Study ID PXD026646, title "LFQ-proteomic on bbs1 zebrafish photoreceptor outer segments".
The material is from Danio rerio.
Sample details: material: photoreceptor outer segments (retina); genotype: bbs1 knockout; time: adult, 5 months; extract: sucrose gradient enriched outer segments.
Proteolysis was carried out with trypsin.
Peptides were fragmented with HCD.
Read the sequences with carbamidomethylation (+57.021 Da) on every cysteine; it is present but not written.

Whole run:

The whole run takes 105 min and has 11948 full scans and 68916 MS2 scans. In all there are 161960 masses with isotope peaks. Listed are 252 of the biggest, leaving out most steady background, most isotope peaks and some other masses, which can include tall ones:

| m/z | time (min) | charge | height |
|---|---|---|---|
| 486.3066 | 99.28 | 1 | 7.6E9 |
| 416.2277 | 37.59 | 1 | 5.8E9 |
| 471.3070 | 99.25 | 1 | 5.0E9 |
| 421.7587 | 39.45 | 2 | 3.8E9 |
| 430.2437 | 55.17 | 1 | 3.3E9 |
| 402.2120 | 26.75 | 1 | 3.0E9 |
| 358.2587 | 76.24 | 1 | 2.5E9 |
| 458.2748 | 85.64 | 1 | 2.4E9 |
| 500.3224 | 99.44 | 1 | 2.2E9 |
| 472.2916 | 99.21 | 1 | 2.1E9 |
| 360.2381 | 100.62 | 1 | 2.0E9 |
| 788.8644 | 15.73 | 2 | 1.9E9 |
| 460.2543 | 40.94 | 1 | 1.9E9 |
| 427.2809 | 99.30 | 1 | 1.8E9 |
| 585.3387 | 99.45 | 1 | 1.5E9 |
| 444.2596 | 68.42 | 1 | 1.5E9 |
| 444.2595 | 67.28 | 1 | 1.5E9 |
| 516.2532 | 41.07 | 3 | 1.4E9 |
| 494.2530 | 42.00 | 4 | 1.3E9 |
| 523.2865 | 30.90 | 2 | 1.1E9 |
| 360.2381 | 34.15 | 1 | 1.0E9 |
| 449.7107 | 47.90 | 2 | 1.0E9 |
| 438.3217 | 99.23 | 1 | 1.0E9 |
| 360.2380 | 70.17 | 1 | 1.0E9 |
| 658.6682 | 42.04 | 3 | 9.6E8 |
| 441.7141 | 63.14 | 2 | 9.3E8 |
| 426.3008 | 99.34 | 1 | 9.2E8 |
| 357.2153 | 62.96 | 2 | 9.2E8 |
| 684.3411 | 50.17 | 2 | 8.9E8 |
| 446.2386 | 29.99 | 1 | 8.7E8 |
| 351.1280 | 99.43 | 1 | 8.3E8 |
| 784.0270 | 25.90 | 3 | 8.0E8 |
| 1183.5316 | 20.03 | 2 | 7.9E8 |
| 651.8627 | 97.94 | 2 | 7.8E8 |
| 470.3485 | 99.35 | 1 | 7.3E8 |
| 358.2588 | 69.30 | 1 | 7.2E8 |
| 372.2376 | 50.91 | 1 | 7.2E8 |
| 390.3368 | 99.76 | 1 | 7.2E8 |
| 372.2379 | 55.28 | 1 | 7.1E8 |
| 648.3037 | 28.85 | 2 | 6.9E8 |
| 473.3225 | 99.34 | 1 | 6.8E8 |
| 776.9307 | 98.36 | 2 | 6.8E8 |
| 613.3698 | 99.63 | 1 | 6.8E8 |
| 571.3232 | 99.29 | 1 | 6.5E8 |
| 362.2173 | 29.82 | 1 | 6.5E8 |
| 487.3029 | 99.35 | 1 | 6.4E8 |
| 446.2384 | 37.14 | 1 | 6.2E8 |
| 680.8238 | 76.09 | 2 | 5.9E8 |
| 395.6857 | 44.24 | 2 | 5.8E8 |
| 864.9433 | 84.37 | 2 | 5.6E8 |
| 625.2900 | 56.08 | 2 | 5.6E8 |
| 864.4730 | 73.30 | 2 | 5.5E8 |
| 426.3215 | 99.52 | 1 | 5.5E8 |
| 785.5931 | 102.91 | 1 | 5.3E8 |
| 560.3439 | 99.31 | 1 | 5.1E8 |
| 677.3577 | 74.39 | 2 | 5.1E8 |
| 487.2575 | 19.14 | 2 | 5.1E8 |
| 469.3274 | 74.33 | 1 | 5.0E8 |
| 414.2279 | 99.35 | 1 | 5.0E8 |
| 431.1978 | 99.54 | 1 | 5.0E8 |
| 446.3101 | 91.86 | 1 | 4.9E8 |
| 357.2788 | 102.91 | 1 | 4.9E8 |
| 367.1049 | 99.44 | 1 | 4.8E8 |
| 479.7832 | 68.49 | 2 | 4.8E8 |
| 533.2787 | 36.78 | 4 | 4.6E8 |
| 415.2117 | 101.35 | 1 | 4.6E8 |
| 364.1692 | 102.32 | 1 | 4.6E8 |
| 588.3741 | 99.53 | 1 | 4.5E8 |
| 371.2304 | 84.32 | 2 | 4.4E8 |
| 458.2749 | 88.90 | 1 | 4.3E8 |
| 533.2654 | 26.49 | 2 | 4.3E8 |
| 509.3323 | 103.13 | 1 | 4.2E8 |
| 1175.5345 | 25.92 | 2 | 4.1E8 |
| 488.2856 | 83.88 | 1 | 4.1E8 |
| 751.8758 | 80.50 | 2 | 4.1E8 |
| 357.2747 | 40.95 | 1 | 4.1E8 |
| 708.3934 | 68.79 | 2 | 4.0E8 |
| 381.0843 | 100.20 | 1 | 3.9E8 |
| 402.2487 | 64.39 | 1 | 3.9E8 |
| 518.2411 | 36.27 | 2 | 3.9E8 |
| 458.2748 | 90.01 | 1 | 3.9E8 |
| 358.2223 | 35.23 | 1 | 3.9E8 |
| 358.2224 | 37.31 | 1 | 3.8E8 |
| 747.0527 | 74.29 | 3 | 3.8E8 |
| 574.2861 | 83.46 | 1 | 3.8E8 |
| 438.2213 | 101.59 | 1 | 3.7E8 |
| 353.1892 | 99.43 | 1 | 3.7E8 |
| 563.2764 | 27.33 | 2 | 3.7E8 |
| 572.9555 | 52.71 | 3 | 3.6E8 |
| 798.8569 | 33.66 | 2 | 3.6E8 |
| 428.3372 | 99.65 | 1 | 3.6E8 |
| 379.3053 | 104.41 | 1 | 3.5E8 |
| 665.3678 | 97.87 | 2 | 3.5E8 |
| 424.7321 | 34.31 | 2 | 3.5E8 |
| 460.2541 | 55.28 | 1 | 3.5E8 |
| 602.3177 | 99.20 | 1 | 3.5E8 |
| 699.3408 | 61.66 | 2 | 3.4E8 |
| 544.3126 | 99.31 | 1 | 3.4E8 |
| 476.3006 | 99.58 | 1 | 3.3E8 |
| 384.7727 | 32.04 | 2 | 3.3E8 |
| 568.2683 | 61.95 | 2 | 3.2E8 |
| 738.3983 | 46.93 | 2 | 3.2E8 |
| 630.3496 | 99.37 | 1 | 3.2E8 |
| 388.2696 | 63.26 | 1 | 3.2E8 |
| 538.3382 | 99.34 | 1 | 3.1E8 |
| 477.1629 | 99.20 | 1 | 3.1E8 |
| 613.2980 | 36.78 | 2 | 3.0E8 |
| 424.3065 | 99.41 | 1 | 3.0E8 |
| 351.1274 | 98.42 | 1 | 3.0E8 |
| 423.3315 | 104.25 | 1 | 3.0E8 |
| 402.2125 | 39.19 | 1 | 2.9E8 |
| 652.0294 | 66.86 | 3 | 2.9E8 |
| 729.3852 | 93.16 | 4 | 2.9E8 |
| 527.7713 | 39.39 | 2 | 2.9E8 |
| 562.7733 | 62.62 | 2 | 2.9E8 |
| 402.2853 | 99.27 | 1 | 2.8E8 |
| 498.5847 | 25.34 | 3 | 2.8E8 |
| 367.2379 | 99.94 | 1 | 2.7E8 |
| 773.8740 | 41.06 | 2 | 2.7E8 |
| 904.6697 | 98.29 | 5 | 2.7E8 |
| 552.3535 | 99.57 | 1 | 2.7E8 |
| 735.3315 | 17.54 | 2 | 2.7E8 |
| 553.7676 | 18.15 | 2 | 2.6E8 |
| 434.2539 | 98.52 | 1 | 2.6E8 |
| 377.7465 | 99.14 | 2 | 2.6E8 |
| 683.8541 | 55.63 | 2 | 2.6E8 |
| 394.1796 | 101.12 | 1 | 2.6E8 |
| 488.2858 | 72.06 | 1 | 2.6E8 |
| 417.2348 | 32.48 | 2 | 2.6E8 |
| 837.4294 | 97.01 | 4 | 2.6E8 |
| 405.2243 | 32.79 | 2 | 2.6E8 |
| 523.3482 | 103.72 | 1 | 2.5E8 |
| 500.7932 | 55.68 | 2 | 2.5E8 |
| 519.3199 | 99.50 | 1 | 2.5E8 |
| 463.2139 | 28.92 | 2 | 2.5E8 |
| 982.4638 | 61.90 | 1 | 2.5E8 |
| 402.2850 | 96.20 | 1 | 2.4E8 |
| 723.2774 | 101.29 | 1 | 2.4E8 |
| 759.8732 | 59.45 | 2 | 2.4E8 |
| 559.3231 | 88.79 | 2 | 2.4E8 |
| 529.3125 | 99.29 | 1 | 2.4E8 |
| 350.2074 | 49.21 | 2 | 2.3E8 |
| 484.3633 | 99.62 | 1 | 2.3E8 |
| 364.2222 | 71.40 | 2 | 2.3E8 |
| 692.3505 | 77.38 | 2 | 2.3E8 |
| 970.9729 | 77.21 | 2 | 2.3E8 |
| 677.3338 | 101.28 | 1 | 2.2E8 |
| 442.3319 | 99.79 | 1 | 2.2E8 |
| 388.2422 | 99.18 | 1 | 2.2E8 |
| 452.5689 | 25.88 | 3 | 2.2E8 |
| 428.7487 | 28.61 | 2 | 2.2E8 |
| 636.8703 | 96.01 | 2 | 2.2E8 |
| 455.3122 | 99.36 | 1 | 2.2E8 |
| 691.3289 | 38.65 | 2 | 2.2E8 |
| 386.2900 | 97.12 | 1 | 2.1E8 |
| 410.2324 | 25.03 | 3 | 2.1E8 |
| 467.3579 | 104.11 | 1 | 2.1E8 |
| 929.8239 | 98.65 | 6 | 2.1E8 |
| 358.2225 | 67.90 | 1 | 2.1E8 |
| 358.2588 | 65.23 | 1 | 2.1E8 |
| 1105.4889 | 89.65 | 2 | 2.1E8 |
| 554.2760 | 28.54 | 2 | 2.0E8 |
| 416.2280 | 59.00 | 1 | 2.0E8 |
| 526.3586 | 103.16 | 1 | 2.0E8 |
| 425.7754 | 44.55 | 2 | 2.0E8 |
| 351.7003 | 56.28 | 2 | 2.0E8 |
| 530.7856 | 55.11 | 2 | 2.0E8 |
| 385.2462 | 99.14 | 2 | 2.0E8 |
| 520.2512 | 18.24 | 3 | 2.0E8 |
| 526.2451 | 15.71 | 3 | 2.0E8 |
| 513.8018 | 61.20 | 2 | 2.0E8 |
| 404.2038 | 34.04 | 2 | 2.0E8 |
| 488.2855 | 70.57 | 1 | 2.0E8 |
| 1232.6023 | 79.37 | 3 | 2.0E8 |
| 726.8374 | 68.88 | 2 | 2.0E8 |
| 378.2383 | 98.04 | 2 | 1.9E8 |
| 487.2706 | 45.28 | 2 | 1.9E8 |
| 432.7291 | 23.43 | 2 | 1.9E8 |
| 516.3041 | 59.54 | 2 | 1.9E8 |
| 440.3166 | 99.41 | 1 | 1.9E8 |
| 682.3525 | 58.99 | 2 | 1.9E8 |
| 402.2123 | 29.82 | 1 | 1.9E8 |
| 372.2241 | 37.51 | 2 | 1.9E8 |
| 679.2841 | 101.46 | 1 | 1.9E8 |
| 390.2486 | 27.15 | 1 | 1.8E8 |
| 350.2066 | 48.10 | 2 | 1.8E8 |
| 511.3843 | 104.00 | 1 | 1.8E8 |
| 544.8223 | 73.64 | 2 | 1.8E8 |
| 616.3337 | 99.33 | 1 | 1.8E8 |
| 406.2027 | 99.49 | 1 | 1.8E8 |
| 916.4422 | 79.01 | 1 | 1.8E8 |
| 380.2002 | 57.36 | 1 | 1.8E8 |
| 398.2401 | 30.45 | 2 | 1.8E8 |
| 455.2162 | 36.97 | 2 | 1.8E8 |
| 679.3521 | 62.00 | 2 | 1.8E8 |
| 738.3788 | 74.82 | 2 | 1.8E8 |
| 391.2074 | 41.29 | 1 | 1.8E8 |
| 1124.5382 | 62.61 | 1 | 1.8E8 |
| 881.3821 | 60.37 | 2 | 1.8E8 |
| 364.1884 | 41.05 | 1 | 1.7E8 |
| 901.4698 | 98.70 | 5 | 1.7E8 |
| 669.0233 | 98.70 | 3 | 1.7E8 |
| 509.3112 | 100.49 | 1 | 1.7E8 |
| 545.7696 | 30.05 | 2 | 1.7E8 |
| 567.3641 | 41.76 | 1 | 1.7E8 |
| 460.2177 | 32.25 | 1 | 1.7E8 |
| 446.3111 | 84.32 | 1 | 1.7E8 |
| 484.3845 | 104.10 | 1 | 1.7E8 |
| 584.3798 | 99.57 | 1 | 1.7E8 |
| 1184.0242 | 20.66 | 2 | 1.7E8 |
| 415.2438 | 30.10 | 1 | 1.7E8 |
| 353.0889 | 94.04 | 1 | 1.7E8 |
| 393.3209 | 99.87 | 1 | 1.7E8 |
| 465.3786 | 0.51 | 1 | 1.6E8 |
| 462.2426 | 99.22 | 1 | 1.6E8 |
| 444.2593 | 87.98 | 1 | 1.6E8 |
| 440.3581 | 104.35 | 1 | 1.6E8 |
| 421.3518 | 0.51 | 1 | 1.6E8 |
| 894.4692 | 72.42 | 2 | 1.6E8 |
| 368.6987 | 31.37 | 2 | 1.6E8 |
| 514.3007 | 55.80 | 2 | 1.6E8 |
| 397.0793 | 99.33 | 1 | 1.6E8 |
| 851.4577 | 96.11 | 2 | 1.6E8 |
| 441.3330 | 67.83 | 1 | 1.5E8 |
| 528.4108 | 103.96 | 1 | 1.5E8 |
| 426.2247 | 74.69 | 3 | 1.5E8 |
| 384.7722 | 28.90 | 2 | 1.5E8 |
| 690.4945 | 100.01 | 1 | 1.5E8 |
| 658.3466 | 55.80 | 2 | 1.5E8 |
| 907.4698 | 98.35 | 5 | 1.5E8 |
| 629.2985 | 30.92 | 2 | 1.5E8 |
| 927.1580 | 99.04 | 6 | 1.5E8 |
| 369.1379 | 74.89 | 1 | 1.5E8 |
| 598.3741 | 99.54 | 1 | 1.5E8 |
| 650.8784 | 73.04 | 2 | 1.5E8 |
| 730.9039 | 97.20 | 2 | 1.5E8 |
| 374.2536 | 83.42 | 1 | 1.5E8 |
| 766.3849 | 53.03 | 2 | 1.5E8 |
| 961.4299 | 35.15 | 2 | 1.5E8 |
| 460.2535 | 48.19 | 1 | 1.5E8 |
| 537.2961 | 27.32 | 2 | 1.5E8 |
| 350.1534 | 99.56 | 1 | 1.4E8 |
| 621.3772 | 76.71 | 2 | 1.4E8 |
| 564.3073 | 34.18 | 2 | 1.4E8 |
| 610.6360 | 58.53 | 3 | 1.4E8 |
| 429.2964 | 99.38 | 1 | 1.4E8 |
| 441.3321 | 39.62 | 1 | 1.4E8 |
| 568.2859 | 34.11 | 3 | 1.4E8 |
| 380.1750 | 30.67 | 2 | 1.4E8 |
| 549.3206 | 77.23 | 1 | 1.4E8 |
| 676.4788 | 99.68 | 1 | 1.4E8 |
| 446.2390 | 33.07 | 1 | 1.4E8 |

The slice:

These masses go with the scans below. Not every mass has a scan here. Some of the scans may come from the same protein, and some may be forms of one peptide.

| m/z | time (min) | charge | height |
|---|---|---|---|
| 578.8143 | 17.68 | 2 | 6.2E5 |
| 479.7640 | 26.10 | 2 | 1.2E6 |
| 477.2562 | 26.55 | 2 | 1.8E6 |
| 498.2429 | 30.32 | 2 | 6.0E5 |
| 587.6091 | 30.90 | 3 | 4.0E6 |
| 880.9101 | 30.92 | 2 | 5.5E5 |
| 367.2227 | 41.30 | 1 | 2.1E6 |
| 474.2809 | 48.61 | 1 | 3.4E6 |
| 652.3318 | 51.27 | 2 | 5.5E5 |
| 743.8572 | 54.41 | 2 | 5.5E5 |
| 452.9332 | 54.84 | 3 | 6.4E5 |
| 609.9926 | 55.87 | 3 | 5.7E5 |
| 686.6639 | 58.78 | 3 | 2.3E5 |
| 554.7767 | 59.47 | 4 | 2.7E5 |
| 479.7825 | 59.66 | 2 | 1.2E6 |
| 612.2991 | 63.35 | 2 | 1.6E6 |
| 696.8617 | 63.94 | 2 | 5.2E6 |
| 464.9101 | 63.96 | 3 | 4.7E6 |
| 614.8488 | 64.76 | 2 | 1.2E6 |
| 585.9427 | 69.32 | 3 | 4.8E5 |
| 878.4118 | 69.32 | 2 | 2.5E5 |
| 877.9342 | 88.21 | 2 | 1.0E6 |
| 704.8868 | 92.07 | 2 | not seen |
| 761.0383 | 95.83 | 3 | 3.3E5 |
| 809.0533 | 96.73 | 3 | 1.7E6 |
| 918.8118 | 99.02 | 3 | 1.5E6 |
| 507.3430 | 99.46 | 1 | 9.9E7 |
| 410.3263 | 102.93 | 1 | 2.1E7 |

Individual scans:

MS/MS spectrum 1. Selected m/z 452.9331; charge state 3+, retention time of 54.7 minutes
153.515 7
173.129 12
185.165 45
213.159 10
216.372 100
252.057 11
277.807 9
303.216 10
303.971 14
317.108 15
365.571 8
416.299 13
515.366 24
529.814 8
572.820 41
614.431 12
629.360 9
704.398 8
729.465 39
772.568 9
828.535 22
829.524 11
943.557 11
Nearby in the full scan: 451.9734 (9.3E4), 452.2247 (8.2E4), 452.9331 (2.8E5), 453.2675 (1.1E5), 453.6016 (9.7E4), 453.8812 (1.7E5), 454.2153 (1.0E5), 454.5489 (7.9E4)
Suggested sequence: VLSNDVDVVLRK
Confidence: 0.99
Source protein: Palmitoyl-protein thioesterase ABHD10, mitochondrial (abhd10a, A0A8M2BCX5)
What each peak is:
- 185.17: a2
- 213.16: b2
- 303.22: y2
- 317.11: int(SND)
- 416.30: y3
- 515.37: y4
- 572.82: y10^2+
- 614.43: y5
- 629.36: y11^2+
- 729.47: y6
- 828.54: y7
- 943.56: y8

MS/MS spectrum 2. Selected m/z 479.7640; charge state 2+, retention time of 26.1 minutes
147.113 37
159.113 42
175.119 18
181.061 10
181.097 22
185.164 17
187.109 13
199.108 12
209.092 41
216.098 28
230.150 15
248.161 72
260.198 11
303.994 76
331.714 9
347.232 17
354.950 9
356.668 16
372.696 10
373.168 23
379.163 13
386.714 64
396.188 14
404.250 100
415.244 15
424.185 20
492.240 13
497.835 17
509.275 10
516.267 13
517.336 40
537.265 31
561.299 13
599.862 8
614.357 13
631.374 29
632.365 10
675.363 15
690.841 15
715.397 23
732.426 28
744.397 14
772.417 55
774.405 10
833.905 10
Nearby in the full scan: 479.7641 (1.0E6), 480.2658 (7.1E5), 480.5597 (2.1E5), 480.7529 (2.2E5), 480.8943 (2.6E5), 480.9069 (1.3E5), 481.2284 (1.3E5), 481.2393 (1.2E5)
Suggested sequence: EPTNIGVTK
Confidence: 0.99
Source protein: Tubulin polymerization-promoting protein family member 2 (tppp2, E7FA56)
What each peak is:
- 147.11: y1
- 199.11: a2
- 209.09: b2-H2O
- 216.10: int(TN)
- 230.15: y2-H2O
- 248.16: y2
- 347.23: y3
- 404.25: y4
- 415.24: y8^2+
- 424.19: b4-H2O
- 517.34: y5
- 537.27: b5-H2O
- 614.36: y6-NH3
- 631.37: y6
- 715.40: y7-NH3
- 732.43: y7

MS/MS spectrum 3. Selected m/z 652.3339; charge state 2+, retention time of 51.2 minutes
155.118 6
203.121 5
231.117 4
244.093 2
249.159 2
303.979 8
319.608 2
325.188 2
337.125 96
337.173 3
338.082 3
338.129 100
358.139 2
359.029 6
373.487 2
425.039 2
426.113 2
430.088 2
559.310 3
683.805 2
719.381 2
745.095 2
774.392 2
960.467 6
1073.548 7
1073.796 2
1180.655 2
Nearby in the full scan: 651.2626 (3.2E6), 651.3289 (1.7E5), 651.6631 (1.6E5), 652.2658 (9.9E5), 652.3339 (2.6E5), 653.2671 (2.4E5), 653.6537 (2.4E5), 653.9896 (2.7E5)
Suggested sequence: VMLGETNPIDSK
Confidence: 0.90
Source protein: NME/NM23 nucleoside diphosphate kinase 2a isoform X1 (nme2a, A0A8M9QIK4)
What each peak is:
- 203.12: a2
- 231.12: b2
- 559.31: y5
- 774.39: y7
- 960.47: y9
- 1073.55: y10

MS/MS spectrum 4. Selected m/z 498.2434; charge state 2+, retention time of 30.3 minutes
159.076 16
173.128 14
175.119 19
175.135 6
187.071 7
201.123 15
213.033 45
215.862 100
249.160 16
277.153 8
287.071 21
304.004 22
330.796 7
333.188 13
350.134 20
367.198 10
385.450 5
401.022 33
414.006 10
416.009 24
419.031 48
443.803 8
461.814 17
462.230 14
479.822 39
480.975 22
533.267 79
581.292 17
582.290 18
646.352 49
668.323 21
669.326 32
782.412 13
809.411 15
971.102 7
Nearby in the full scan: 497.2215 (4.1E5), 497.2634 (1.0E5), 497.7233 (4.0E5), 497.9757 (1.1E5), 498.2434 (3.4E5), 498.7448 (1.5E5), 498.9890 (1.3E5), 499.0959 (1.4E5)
Suggested sequence: DAYLAETGR
Confidence: 0.99
Source protein: Annexin (anxa3b, A8E5E5)
What each peak is:
- 159.08: a2
- 175.12: y1
- 187.07: b2
- 333.19: y3
- 350.13: b3
- 462.23: y4
- 533.27: y5
- 646.35: y6
- 809.41: y7

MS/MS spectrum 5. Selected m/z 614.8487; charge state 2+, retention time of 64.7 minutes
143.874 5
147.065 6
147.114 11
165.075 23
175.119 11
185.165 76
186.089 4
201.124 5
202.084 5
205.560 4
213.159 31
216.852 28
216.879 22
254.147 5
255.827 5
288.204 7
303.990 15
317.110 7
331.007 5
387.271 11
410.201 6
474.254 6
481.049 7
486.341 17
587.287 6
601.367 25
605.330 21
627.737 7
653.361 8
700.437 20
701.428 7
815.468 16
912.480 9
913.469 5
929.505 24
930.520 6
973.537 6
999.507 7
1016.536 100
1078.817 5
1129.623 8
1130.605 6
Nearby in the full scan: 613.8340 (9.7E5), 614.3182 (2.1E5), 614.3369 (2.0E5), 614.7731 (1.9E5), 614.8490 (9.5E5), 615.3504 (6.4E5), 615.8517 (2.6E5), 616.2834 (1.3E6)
Compared with scan 1, the neutral mass is about 128.09 Da lighter. Shared peaks include that scan's b2. Moved by the same mass: scan 1's y2 to 175.12 (y1 here), y3 to 288.20 (y2 here), y4 to 387.27 (y3 here), y5 to 486.34 (y4 here), y6 to 601.37 (y5 here).
Suggested sequence: VLSNDVDVVLR
Confidence: 0.99
Source protein: Palmitoyl-protein thioesterase ABHD10, mitochondrial (abhd10a, A0A8M2BCX5)
What each peak is:
- 175.12: y1
- 185.17: a2
- 201.12: int(LS)
- 202.08: int(SN)
- 213.16: b2
- 288.20: y2
- 317.11: int(SND)
- 387.27: y3
- 486.34: y4
- 601.37: y5
- 700.44: y6
- 815.47: y7
- 912.48: y8-NH3
- 929.51: y8
- 999.51: y9-NH3
- 1016.54: y9
- 1129.62: y10

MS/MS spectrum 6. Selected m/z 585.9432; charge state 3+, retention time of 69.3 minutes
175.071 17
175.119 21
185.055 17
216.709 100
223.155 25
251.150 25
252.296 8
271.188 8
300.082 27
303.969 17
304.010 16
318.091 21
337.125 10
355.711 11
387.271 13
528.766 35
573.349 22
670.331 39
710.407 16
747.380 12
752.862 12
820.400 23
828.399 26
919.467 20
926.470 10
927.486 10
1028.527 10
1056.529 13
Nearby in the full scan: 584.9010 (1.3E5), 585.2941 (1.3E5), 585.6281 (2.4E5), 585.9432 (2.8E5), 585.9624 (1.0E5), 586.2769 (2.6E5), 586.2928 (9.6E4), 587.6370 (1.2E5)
Suggested sequence: DSDVPWHVSMQVAER
Confidence: 0.90
Source protein: Palmitoyl-protein thioesterase ABHD10, mitochondrial (abhd10a, A0A8M2BCX5)
What each peak is:
- 175.07: a2
- 175.12: y1
- 185.06: b2-H2O
- 300.08: b3-H2O
- 318.09: b3
- 528.77: y9^2+
- 670.33: y11^2+
- 820.40: y7
- 919.47: y8
- 1056.53: y9

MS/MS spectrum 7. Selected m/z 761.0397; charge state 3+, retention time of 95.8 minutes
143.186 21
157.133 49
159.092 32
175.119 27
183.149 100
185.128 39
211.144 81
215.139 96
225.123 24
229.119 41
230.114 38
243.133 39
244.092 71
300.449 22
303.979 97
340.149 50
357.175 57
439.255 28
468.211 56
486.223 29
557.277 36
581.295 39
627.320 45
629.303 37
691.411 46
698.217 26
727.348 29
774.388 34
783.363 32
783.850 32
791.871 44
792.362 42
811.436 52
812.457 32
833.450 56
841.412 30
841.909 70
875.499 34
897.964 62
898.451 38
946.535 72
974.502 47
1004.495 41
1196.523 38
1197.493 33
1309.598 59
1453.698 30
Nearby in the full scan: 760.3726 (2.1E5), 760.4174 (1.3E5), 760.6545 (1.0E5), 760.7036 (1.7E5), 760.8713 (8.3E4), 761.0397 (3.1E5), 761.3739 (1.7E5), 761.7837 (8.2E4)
Suggested sequence: ELDQLVEMANYYALSHQQK as its M+1 isotope
Confidence: 0.90
Source protein: Sodium/calcium exchanger 3 isoform X1 (slc8a3, A0A8M2B340)
What each peak is:
- 215.14: a2
- 225.12: b2-H2O
- 243.13: b2
- 340.15: b3-H2O
- 357.18: int(LDQ)
- 468.21: b4-H2O
- 486.22: b4
- 581.30: b5-H2O
- 627.32: y5
- 727.35: y12^2+
- 783.36: y13-NH3^2+
- 791.87: y13^2+
- 811.44: y7
- 841.41: y14^2+
- 841.91: y14^2+ isotope
- 974.50: y8
- 1453.70: y12

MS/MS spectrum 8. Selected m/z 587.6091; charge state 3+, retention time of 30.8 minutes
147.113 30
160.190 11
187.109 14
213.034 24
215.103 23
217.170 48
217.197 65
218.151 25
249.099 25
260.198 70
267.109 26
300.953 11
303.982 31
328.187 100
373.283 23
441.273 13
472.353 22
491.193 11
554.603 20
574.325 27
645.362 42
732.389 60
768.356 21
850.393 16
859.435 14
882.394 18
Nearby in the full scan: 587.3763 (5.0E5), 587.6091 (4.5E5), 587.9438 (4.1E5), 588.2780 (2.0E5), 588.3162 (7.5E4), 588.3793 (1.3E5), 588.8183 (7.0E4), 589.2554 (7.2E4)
Suggested sequence: EHSVSLDNM[+15.9949]SAEQVAK
Confidence: 0.99
Source protein: NADH dehydrogenase [ubiquinone] 1 alpha subcomplex subunit 2 (ndufa2, Q4VBI5)
What each peak is:
- 147.11: y1
- 218.15: y2
- 249.10: b2-H2O
- 267.11: b2
- 574.33: y5
- 645.36: y6
- 732.39: y7
- 768.36: b7
- 882.39: b8

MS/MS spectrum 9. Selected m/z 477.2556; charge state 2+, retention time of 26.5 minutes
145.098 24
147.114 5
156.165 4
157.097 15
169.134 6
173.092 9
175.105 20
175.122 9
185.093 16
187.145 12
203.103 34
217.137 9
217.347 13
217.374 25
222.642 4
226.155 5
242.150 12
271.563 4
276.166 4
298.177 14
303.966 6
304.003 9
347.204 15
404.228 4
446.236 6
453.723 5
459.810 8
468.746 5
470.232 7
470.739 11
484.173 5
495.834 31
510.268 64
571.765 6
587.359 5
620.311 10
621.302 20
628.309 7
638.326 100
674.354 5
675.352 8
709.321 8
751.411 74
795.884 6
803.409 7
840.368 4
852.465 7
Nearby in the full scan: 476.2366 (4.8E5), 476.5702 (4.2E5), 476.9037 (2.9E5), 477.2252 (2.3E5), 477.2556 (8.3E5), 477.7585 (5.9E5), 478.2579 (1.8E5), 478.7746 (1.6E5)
Suggested sequence: TTIQYATR
Confidence: 0.99
Source protein: Palmitoyl-protein thioesterase ABHD10, mitochondrial (abhd10a, A0A8M2BCX5)
What each peak is:
- 145.10: int(AT-CO)
- 173.09: int(AT)
- 175.11: a2
- 175.12: y1
- 185.09: b2-H2O
- 203.10: b2
- 242.15: int(IQ)
- 276.17: y2
- 298.18: b3-H2O
- 347.20: y3
- 468.75: p-NH3^2+
- 510.27: y4
- 620.31: y5-H2O
- 621.30: y5-NH3
- 638.33: y5
- 751.41: y6
- 852.47: y7

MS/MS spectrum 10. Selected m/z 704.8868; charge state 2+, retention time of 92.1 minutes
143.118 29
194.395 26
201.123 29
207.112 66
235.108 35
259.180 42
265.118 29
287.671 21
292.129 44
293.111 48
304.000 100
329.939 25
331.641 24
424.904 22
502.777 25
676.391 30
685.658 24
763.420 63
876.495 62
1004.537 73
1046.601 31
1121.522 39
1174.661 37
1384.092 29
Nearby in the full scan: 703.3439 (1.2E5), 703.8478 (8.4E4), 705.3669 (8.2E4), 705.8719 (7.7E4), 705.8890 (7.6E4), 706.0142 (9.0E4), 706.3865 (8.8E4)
Suggested sequence: AYGAGLLSSISELK
Confidence: 0.90
Source protein: tryptophan 5-monooxygenase (tph1a, Q6PBX4)
What each peak is:
- 207.11: a2
- 235.11: b2
- 292.13: b3
- 676.39: y6
- 763.42: y7
- 876.50: y8
- 1046.60: y10
- 1174.66: y12

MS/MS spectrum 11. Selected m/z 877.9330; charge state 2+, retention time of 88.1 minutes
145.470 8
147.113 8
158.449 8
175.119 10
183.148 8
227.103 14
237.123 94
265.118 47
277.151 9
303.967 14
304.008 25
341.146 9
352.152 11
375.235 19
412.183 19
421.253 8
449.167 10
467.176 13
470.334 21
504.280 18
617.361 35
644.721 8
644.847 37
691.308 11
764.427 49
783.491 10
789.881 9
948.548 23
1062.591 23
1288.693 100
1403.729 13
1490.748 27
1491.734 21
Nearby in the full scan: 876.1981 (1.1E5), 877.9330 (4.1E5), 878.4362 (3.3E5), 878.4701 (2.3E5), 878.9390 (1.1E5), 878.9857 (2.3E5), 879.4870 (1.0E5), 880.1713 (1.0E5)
Suggested sequence: TYSDPENALFLESIR
Confidence: 0.99
Source protein: NSFL1 cofactor p47 (nsfl1c, Q5U3U1)
What each peak is:
- 175.12: y1
- 227.10: int(PE)
- 237.12: a2
- 265.12: b2
- 341.15: int(PEN)
- 352.15: b3
- 375.24: y3
- 412.18: int(PENA)
- 449.17: b4-H2O
- 467.18: b4
- 504.28: y4
- 617.36: y5
- 644.85: y11^2+
- 764.43: y6
- 948.55: y8
- 1062.59: y9
- 1288.69: y11
- 1403.73: y12
- 1490.75: y13

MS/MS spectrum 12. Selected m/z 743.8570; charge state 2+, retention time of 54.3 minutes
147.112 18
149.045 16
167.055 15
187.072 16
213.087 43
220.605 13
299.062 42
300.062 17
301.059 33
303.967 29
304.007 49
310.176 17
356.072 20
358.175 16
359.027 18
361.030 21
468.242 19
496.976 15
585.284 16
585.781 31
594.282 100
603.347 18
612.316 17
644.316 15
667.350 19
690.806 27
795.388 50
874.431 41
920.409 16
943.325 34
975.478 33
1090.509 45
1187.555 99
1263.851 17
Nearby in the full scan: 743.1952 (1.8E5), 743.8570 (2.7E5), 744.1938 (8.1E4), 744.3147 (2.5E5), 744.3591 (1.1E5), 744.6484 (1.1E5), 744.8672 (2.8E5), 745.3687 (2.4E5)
Suggested sequence: ADIPDTSGYVSAYK
Confidence: 0.99
Source protein: Tubulin polymerization-promoting protein family member 2 (tppp2, E7FA56)
What each peak is:
- 147.11: y1
- 187.07: b2
- 213.09: int(PD)
- 310.18: y2
- 468.24: y4
- 585.28: y11-H2O^2+
- 594.28: y11^2+
- 874.43: y8
- 920.41: b9
- 975.48: y9
- 1090.51: y10
- 1187.56: y11

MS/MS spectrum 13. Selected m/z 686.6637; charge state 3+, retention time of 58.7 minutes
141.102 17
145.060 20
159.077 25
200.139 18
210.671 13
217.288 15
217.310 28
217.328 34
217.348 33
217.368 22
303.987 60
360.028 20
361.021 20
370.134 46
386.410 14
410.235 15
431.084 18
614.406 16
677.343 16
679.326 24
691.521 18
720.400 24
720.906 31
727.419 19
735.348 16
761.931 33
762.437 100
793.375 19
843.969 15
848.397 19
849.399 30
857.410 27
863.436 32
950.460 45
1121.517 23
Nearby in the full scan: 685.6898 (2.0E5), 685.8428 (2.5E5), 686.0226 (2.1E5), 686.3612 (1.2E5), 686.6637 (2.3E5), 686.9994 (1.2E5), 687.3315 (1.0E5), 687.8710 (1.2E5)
Suggested sequence: SASVQEVHVEEPEEFVSR
Confidence: 0.90
Source protein: Sodium/calcium exchanger 3 isoform X1 (slc8a3, A0A8M2B340)
What each peak is:
- 159.08: b2
- 679.33: y11^2+
- 793.38: y13^2+
- 848.40: y14-H2O^2+
- 857.41: y14^2+
- 863.44: y7
- 950.46: y16^2+
- 1121.52: y9

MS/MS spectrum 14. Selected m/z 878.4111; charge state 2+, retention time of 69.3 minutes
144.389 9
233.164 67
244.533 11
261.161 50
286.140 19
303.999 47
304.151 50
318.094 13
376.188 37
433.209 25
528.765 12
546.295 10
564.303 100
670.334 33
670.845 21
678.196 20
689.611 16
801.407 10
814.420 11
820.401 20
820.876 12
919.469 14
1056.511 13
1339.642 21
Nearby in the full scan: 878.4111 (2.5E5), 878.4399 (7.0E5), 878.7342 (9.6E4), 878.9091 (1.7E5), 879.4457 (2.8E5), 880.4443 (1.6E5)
The same neutral mass as scan 6, at another charge and at about the same time. Shared peaks include that scan's b3, y7, y8, y9^2+ and y11^2+.
Suggested sequence: DSDVPWHVSMQVAER
Confidence: 0.90
Source protein: Palmitoyl-protein thioesterase ABHD10, mitochondrial (abhd10a, A0A8M2BCX5)
What each peak is:
- 318.09: b3
- 528.77: y9^2+
- 670.33: y11^2+
- 820.40: y7
- 919.47: y8
- 1339.64: y11

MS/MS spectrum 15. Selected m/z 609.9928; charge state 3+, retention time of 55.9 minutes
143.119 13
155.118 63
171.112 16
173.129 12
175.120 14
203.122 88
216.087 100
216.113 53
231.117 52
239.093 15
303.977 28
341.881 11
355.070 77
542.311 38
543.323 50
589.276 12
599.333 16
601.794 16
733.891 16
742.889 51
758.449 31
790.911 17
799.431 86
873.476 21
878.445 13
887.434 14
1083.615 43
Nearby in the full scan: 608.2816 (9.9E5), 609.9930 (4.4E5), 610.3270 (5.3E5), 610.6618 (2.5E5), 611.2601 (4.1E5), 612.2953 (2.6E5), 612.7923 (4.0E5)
Suggested sequence: VMLGETNPIDSKPGTIR
Confidence: 0.99
Source protein: NME/NM23 nucleoside diphosphate kinase 2a isoform X1 (nme2a, A0A8M9QIK4)
What each peak is:
- 143.12: int(LG-CO)
- 171.11: int(LG)
- 175.12: y1
- 203.12: a2
- 231.12: b2
- 542.31: y10^2+
- 543.32: y5
- 599.33: y11^2+
- 733.89: y14-H2O^2+
- 742.89: y14^2+
- 758.45: y7
- 790.91: y15-NH3^2+
- 799.43: y15^2+
- 873.48: y8
- 1083.62: y10

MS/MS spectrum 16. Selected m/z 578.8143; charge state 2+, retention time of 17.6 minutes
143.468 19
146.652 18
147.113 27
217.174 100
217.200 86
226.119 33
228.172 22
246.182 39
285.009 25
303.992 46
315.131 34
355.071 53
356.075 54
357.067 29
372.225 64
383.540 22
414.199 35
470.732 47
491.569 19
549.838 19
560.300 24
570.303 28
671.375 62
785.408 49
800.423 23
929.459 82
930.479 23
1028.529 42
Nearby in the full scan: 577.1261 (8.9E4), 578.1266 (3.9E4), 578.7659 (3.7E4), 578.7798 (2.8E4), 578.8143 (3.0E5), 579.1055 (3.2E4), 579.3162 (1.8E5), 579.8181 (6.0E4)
Suggested sequence: KVEEPTTPQK
Confidence: 0.99
Source protein: Coronin (coro1cb, A0A8M9QEN6)
What each peak is:
- 147.11: y1
- 228.17: b2
- 372.23: y3
- 570.30: p-NH3^2+
- 671.38: y6
- 785.41: b7
- 800.42: y7
- 929.46: y8
- 1028.53: y9

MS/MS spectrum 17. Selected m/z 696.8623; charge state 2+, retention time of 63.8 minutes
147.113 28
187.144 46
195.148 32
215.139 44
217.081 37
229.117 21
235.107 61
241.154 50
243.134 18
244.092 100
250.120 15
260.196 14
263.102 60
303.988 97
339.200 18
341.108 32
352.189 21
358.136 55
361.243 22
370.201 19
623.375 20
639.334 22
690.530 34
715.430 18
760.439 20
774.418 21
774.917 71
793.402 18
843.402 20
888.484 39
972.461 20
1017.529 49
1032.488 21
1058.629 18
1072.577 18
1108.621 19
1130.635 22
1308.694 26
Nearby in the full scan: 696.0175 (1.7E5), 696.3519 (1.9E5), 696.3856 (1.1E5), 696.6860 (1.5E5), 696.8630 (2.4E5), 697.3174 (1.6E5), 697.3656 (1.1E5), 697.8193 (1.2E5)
Suggested sequence: DFIEQHYVTLK
Confidence: 0.99
Source protein: NADH dehydrogenase [ubiquinone] 1 alpha subcomplex subunit 2 (ndufa2, Q4VBI5)
What each peak is:
- 147.11: y1
- 235.11: a2
- 260.20: y2
- 263.10: b2
- 361.24: y3
- 623.38: y5
- 760.44: y6
- 888.48: y7
- 1017.53: y8
- 1032.49: b8
- 1130.64: y9

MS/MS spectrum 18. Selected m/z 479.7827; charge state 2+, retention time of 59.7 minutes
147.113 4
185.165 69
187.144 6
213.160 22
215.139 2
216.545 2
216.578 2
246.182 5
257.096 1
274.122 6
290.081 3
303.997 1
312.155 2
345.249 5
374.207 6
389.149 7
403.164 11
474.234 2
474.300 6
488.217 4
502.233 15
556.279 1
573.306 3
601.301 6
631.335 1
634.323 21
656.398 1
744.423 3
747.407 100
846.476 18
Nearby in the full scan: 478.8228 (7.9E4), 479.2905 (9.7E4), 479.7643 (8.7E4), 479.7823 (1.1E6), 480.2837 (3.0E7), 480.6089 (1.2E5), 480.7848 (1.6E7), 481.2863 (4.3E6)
Suggested sequence: TLLNLAEGK
Confidence: 0.90
Source protein: Annexin (anxa3b, A8E5E5)
What each peak is:
- 147.11: y1
- 187.14: a2
- 215.14: b2
- 631.34: y6
- 744.42: y7

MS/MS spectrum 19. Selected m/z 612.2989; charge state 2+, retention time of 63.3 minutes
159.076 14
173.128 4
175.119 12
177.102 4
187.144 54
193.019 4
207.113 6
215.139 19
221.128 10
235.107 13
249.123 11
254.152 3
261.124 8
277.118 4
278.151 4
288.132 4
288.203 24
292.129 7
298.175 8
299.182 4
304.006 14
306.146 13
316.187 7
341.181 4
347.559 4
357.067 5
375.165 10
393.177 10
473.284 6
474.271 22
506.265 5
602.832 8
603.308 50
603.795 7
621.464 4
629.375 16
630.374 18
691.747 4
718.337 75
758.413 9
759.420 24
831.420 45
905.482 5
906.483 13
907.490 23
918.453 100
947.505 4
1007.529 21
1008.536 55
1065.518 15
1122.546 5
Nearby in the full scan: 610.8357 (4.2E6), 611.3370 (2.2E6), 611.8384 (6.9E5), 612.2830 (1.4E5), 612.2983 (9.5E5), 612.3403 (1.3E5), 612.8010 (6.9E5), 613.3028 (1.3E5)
Suggested sequence: TGFSLDEGELR
Confidence: 0.99
Source protein: NSFL1 cofactor p47 (nsfl1c, Q5U3U1)
What each peak is:
- 159.08: b2
- 175.12: y1
- 207.11: int(FS-CO)
- 235.11: int(FS)
- 278.15: a3
- 288.13: b3-H2O
- 288.20: y2
- 292.13: int(GFS)
- 306.15: b3
- 375.17: b4-H2O
- 393.18: b4
- 474.27: y4
- 506.27: b5
- 603.31: y5
- 718.34: y6
- 831.42: y7
- 918.45: y8
- 1065.52: y9
- 1122.55: y10

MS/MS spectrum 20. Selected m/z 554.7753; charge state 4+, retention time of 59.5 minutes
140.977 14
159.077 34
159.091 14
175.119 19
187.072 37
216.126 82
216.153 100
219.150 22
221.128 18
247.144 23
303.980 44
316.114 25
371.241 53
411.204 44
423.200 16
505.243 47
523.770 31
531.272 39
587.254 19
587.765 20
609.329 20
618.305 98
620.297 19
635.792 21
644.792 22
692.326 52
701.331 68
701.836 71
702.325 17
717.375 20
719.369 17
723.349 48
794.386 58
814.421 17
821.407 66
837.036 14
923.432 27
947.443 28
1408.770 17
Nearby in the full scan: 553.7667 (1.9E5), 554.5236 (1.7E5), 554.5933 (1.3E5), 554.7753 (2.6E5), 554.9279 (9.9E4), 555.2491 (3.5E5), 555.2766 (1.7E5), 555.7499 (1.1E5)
Suggested sequence: EAENHCILHSPIPVSCPVR as its M+1 isotope
Confidence: 0.90
Source protein: Palmitoyl-protein thioesterase ABHD10, mitochondrial (abhd10a, A0A8M2BCX5)
What each peak is:
- 175.12: y1
- 371.24: y3
- 531.27: y4
- 587.25: b10-H2O^2+
- 618.31: y5
- 635.79: b11-H2O^2+
- 644.79: b11^2+
- 692.33: b12-H2O^2+
- 701.33: b12^2+
- 701.84: b12^2+ isotope
- 717.38: y6
- 814.42: y7

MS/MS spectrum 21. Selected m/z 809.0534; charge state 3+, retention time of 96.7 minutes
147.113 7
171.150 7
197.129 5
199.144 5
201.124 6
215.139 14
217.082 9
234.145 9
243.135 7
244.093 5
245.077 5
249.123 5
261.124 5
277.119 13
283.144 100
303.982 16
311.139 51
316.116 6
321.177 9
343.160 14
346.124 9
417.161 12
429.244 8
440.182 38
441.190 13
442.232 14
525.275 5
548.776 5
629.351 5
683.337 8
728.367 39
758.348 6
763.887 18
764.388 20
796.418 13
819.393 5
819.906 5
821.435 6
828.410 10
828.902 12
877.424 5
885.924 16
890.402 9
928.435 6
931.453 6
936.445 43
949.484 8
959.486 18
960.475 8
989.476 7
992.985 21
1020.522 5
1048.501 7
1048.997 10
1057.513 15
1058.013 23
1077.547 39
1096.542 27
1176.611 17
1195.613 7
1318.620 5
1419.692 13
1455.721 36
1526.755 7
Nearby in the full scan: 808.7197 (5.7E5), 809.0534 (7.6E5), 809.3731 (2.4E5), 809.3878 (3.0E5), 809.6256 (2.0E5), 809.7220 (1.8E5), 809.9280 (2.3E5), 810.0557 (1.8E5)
Suggested sequence: YFEITDEAPYVHYLNTFSSK as its M+1 isotope
Confidence: 0.99
Source protein: Coronin (coro1cb, A0A8M9QEN6)
What each peak is:
- 147.11: y1
- 197.13: int(IT-H2O)
- 215.14: int(IT)
- 217.08: int(TD)
- 234.15: y2
- 243.14: int(EI)
- 245.08: int(DE)
- 249.12: int(TF)
- 261.12: int(PY)
- 277.12: int(FE)
- 283.14: a2
- 311.14: b2
- 316.12: int(DEA)
- 321.18: y3
- 346.12: int(TDE)
- 417.16: int(TDEA)
- 440.18: b3
- 548.78: y9^2+
- 683.34: y6
- 728.37: y12^2+
- 763.89: y13^2+
- 764.39: y13^2+ isotope
- 796.42: y7
- 828.41: y14^2+
- 885.92: y15^2+
- 928.44: b15^2+
- 936.45: y16^2+
- 959.49: y8
- 992.99: y17^2+
- 1048.50: y18-H2O^2+
- 1049.00: y18-NH3^2+
- 1057.51: y18^2+
- 1058.01: y18^2+ isotope
- 1096.54: y9
- 1195.61: y10
- 1455.72: y12
- 1526.76: y13

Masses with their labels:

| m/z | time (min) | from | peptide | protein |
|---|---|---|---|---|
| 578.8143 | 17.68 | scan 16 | KVEEPTTPQK | coro1cb |
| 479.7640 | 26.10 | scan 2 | EPTNIGVTK | tppp2 |
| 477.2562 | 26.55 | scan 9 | TTIQYATR | abhd10a |
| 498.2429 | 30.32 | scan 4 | DAYLAETGR | anxa3b |
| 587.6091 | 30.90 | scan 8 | EHSVSLDNM[+15.9949]SAEQVAK | ndufa2 |
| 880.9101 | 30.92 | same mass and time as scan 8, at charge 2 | EHSVSLDNM[+15.9949]SAEQVAK | ndufa2 |
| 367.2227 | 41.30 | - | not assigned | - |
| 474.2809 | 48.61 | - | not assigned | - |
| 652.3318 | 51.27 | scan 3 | VMLGETNPIDSK | nme2a |
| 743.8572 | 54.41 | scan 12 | ADIPDTSGYVSAYK | tppp2 |
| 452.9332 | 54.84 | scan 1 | VLSNDVDVVLRK | abhd10a |
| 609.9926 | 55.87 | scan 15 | VMLGETNPIDSKPGTIR | nme2a |
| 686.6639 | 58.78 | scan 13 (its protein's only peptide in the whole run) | SASVQEVHVEEPEEFVSR | slc8a3 (rests on one peptide) |
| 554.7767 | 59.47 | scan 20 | EAENHCILHSPIPVSCPVR as its M+1 isotope | abhd10a |
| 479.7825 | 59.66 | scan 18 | TLLNLAEGK | anxa3b |
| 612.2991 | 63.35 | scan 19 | TGFSLDEGELR | nsfl1c |
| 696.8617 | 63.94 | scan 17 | DFIEQHYVTLK | ndufa2 |
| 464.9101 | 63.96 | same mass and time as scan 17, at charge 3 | DFIEQHYVTLK | ndufa2 |
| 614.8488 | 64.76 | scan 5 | VLSNDVDVVLR | abhd10a |
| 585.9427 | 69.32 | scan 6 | DSDVPWHVSMQVAER | abhd10a |
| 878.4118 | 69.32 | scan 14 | DSDVPWHVSMQVAER | abhd10a |
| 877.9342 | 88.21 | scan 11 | TYSDPENALFLESIR | nsfl1c |
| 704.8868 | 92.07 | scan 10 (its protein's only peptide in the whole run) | AYGAGLLSSISELK | tph1a (rests on one peptide) |
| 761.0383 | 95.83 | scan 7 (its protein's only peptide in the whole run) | ELDQLVEMANYYALSHQQK as its M+1 isotope | slc8a3 (rests on one peptide) |
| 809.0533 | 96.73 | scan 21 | YFEITDEAPYVHYLNTFSSK as its M+1 isotope | coro1cb |
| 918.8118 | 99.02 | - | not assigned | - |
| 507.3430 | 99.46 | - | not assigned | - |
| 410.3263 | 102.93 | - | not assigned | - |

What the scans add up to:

- Scans 1, 5, 6, 9, 14 and 20: 5 peptides of Palmitoyl-protein thioesterase ABHD10, mitochondrial (abhd10a, A0A8M2BCX5). These scans cover residues 34-41, 205-223 and 230-256 of its 286 residues.
- Scans 2 and 12: 2 peptides of Tubulin polymerization-promoting protein family member 2 (tppp2, E7FA56). These scans cover residues 110-118 and 155-168 of its 181 residues.
- Scans 3 and 15: 2 peptides of NME/NM23 nucleoside diphosphate kinase 2a isoform X1 (nme2a, A0A8M9QIK4). These scans cover residues 115-131 of its 178 residues.
- Scans 4 and 18: 2 peptides of Annexin (anxa3b, A8E5E5). These scans cover residues 146-154 and 171-179 of its 340 residues.
- Scans 7 and 13: 2 peptides of Sodium/calcium exchanger 3 isoform X1 (slc8a3, A0A8M2B340). These scans cover residues 331-349 and 380-397 of its 923 residues.
- Scans 8 and 17: 2 peptides of NADH dehydrogenase [ubiquinone] 1 alpha subcomplex subunit 2 (ndufa2, Q4VBI5). These scans cover residues 37-47 and 76-91 of its 101 residues.
- Scans 11 and 19: 2 peptides of NSFL1 cofactor p47 (nsfl1c, Q5U3U1). These scans cover residues 190-215 of its 372 residues.
- Scans 16 and 21: 2 peptides of Coronin (coro1cb, A0A8M9QEN6). These scans cover residues 1211-1230 and 1336-1345 of its 1392 residues.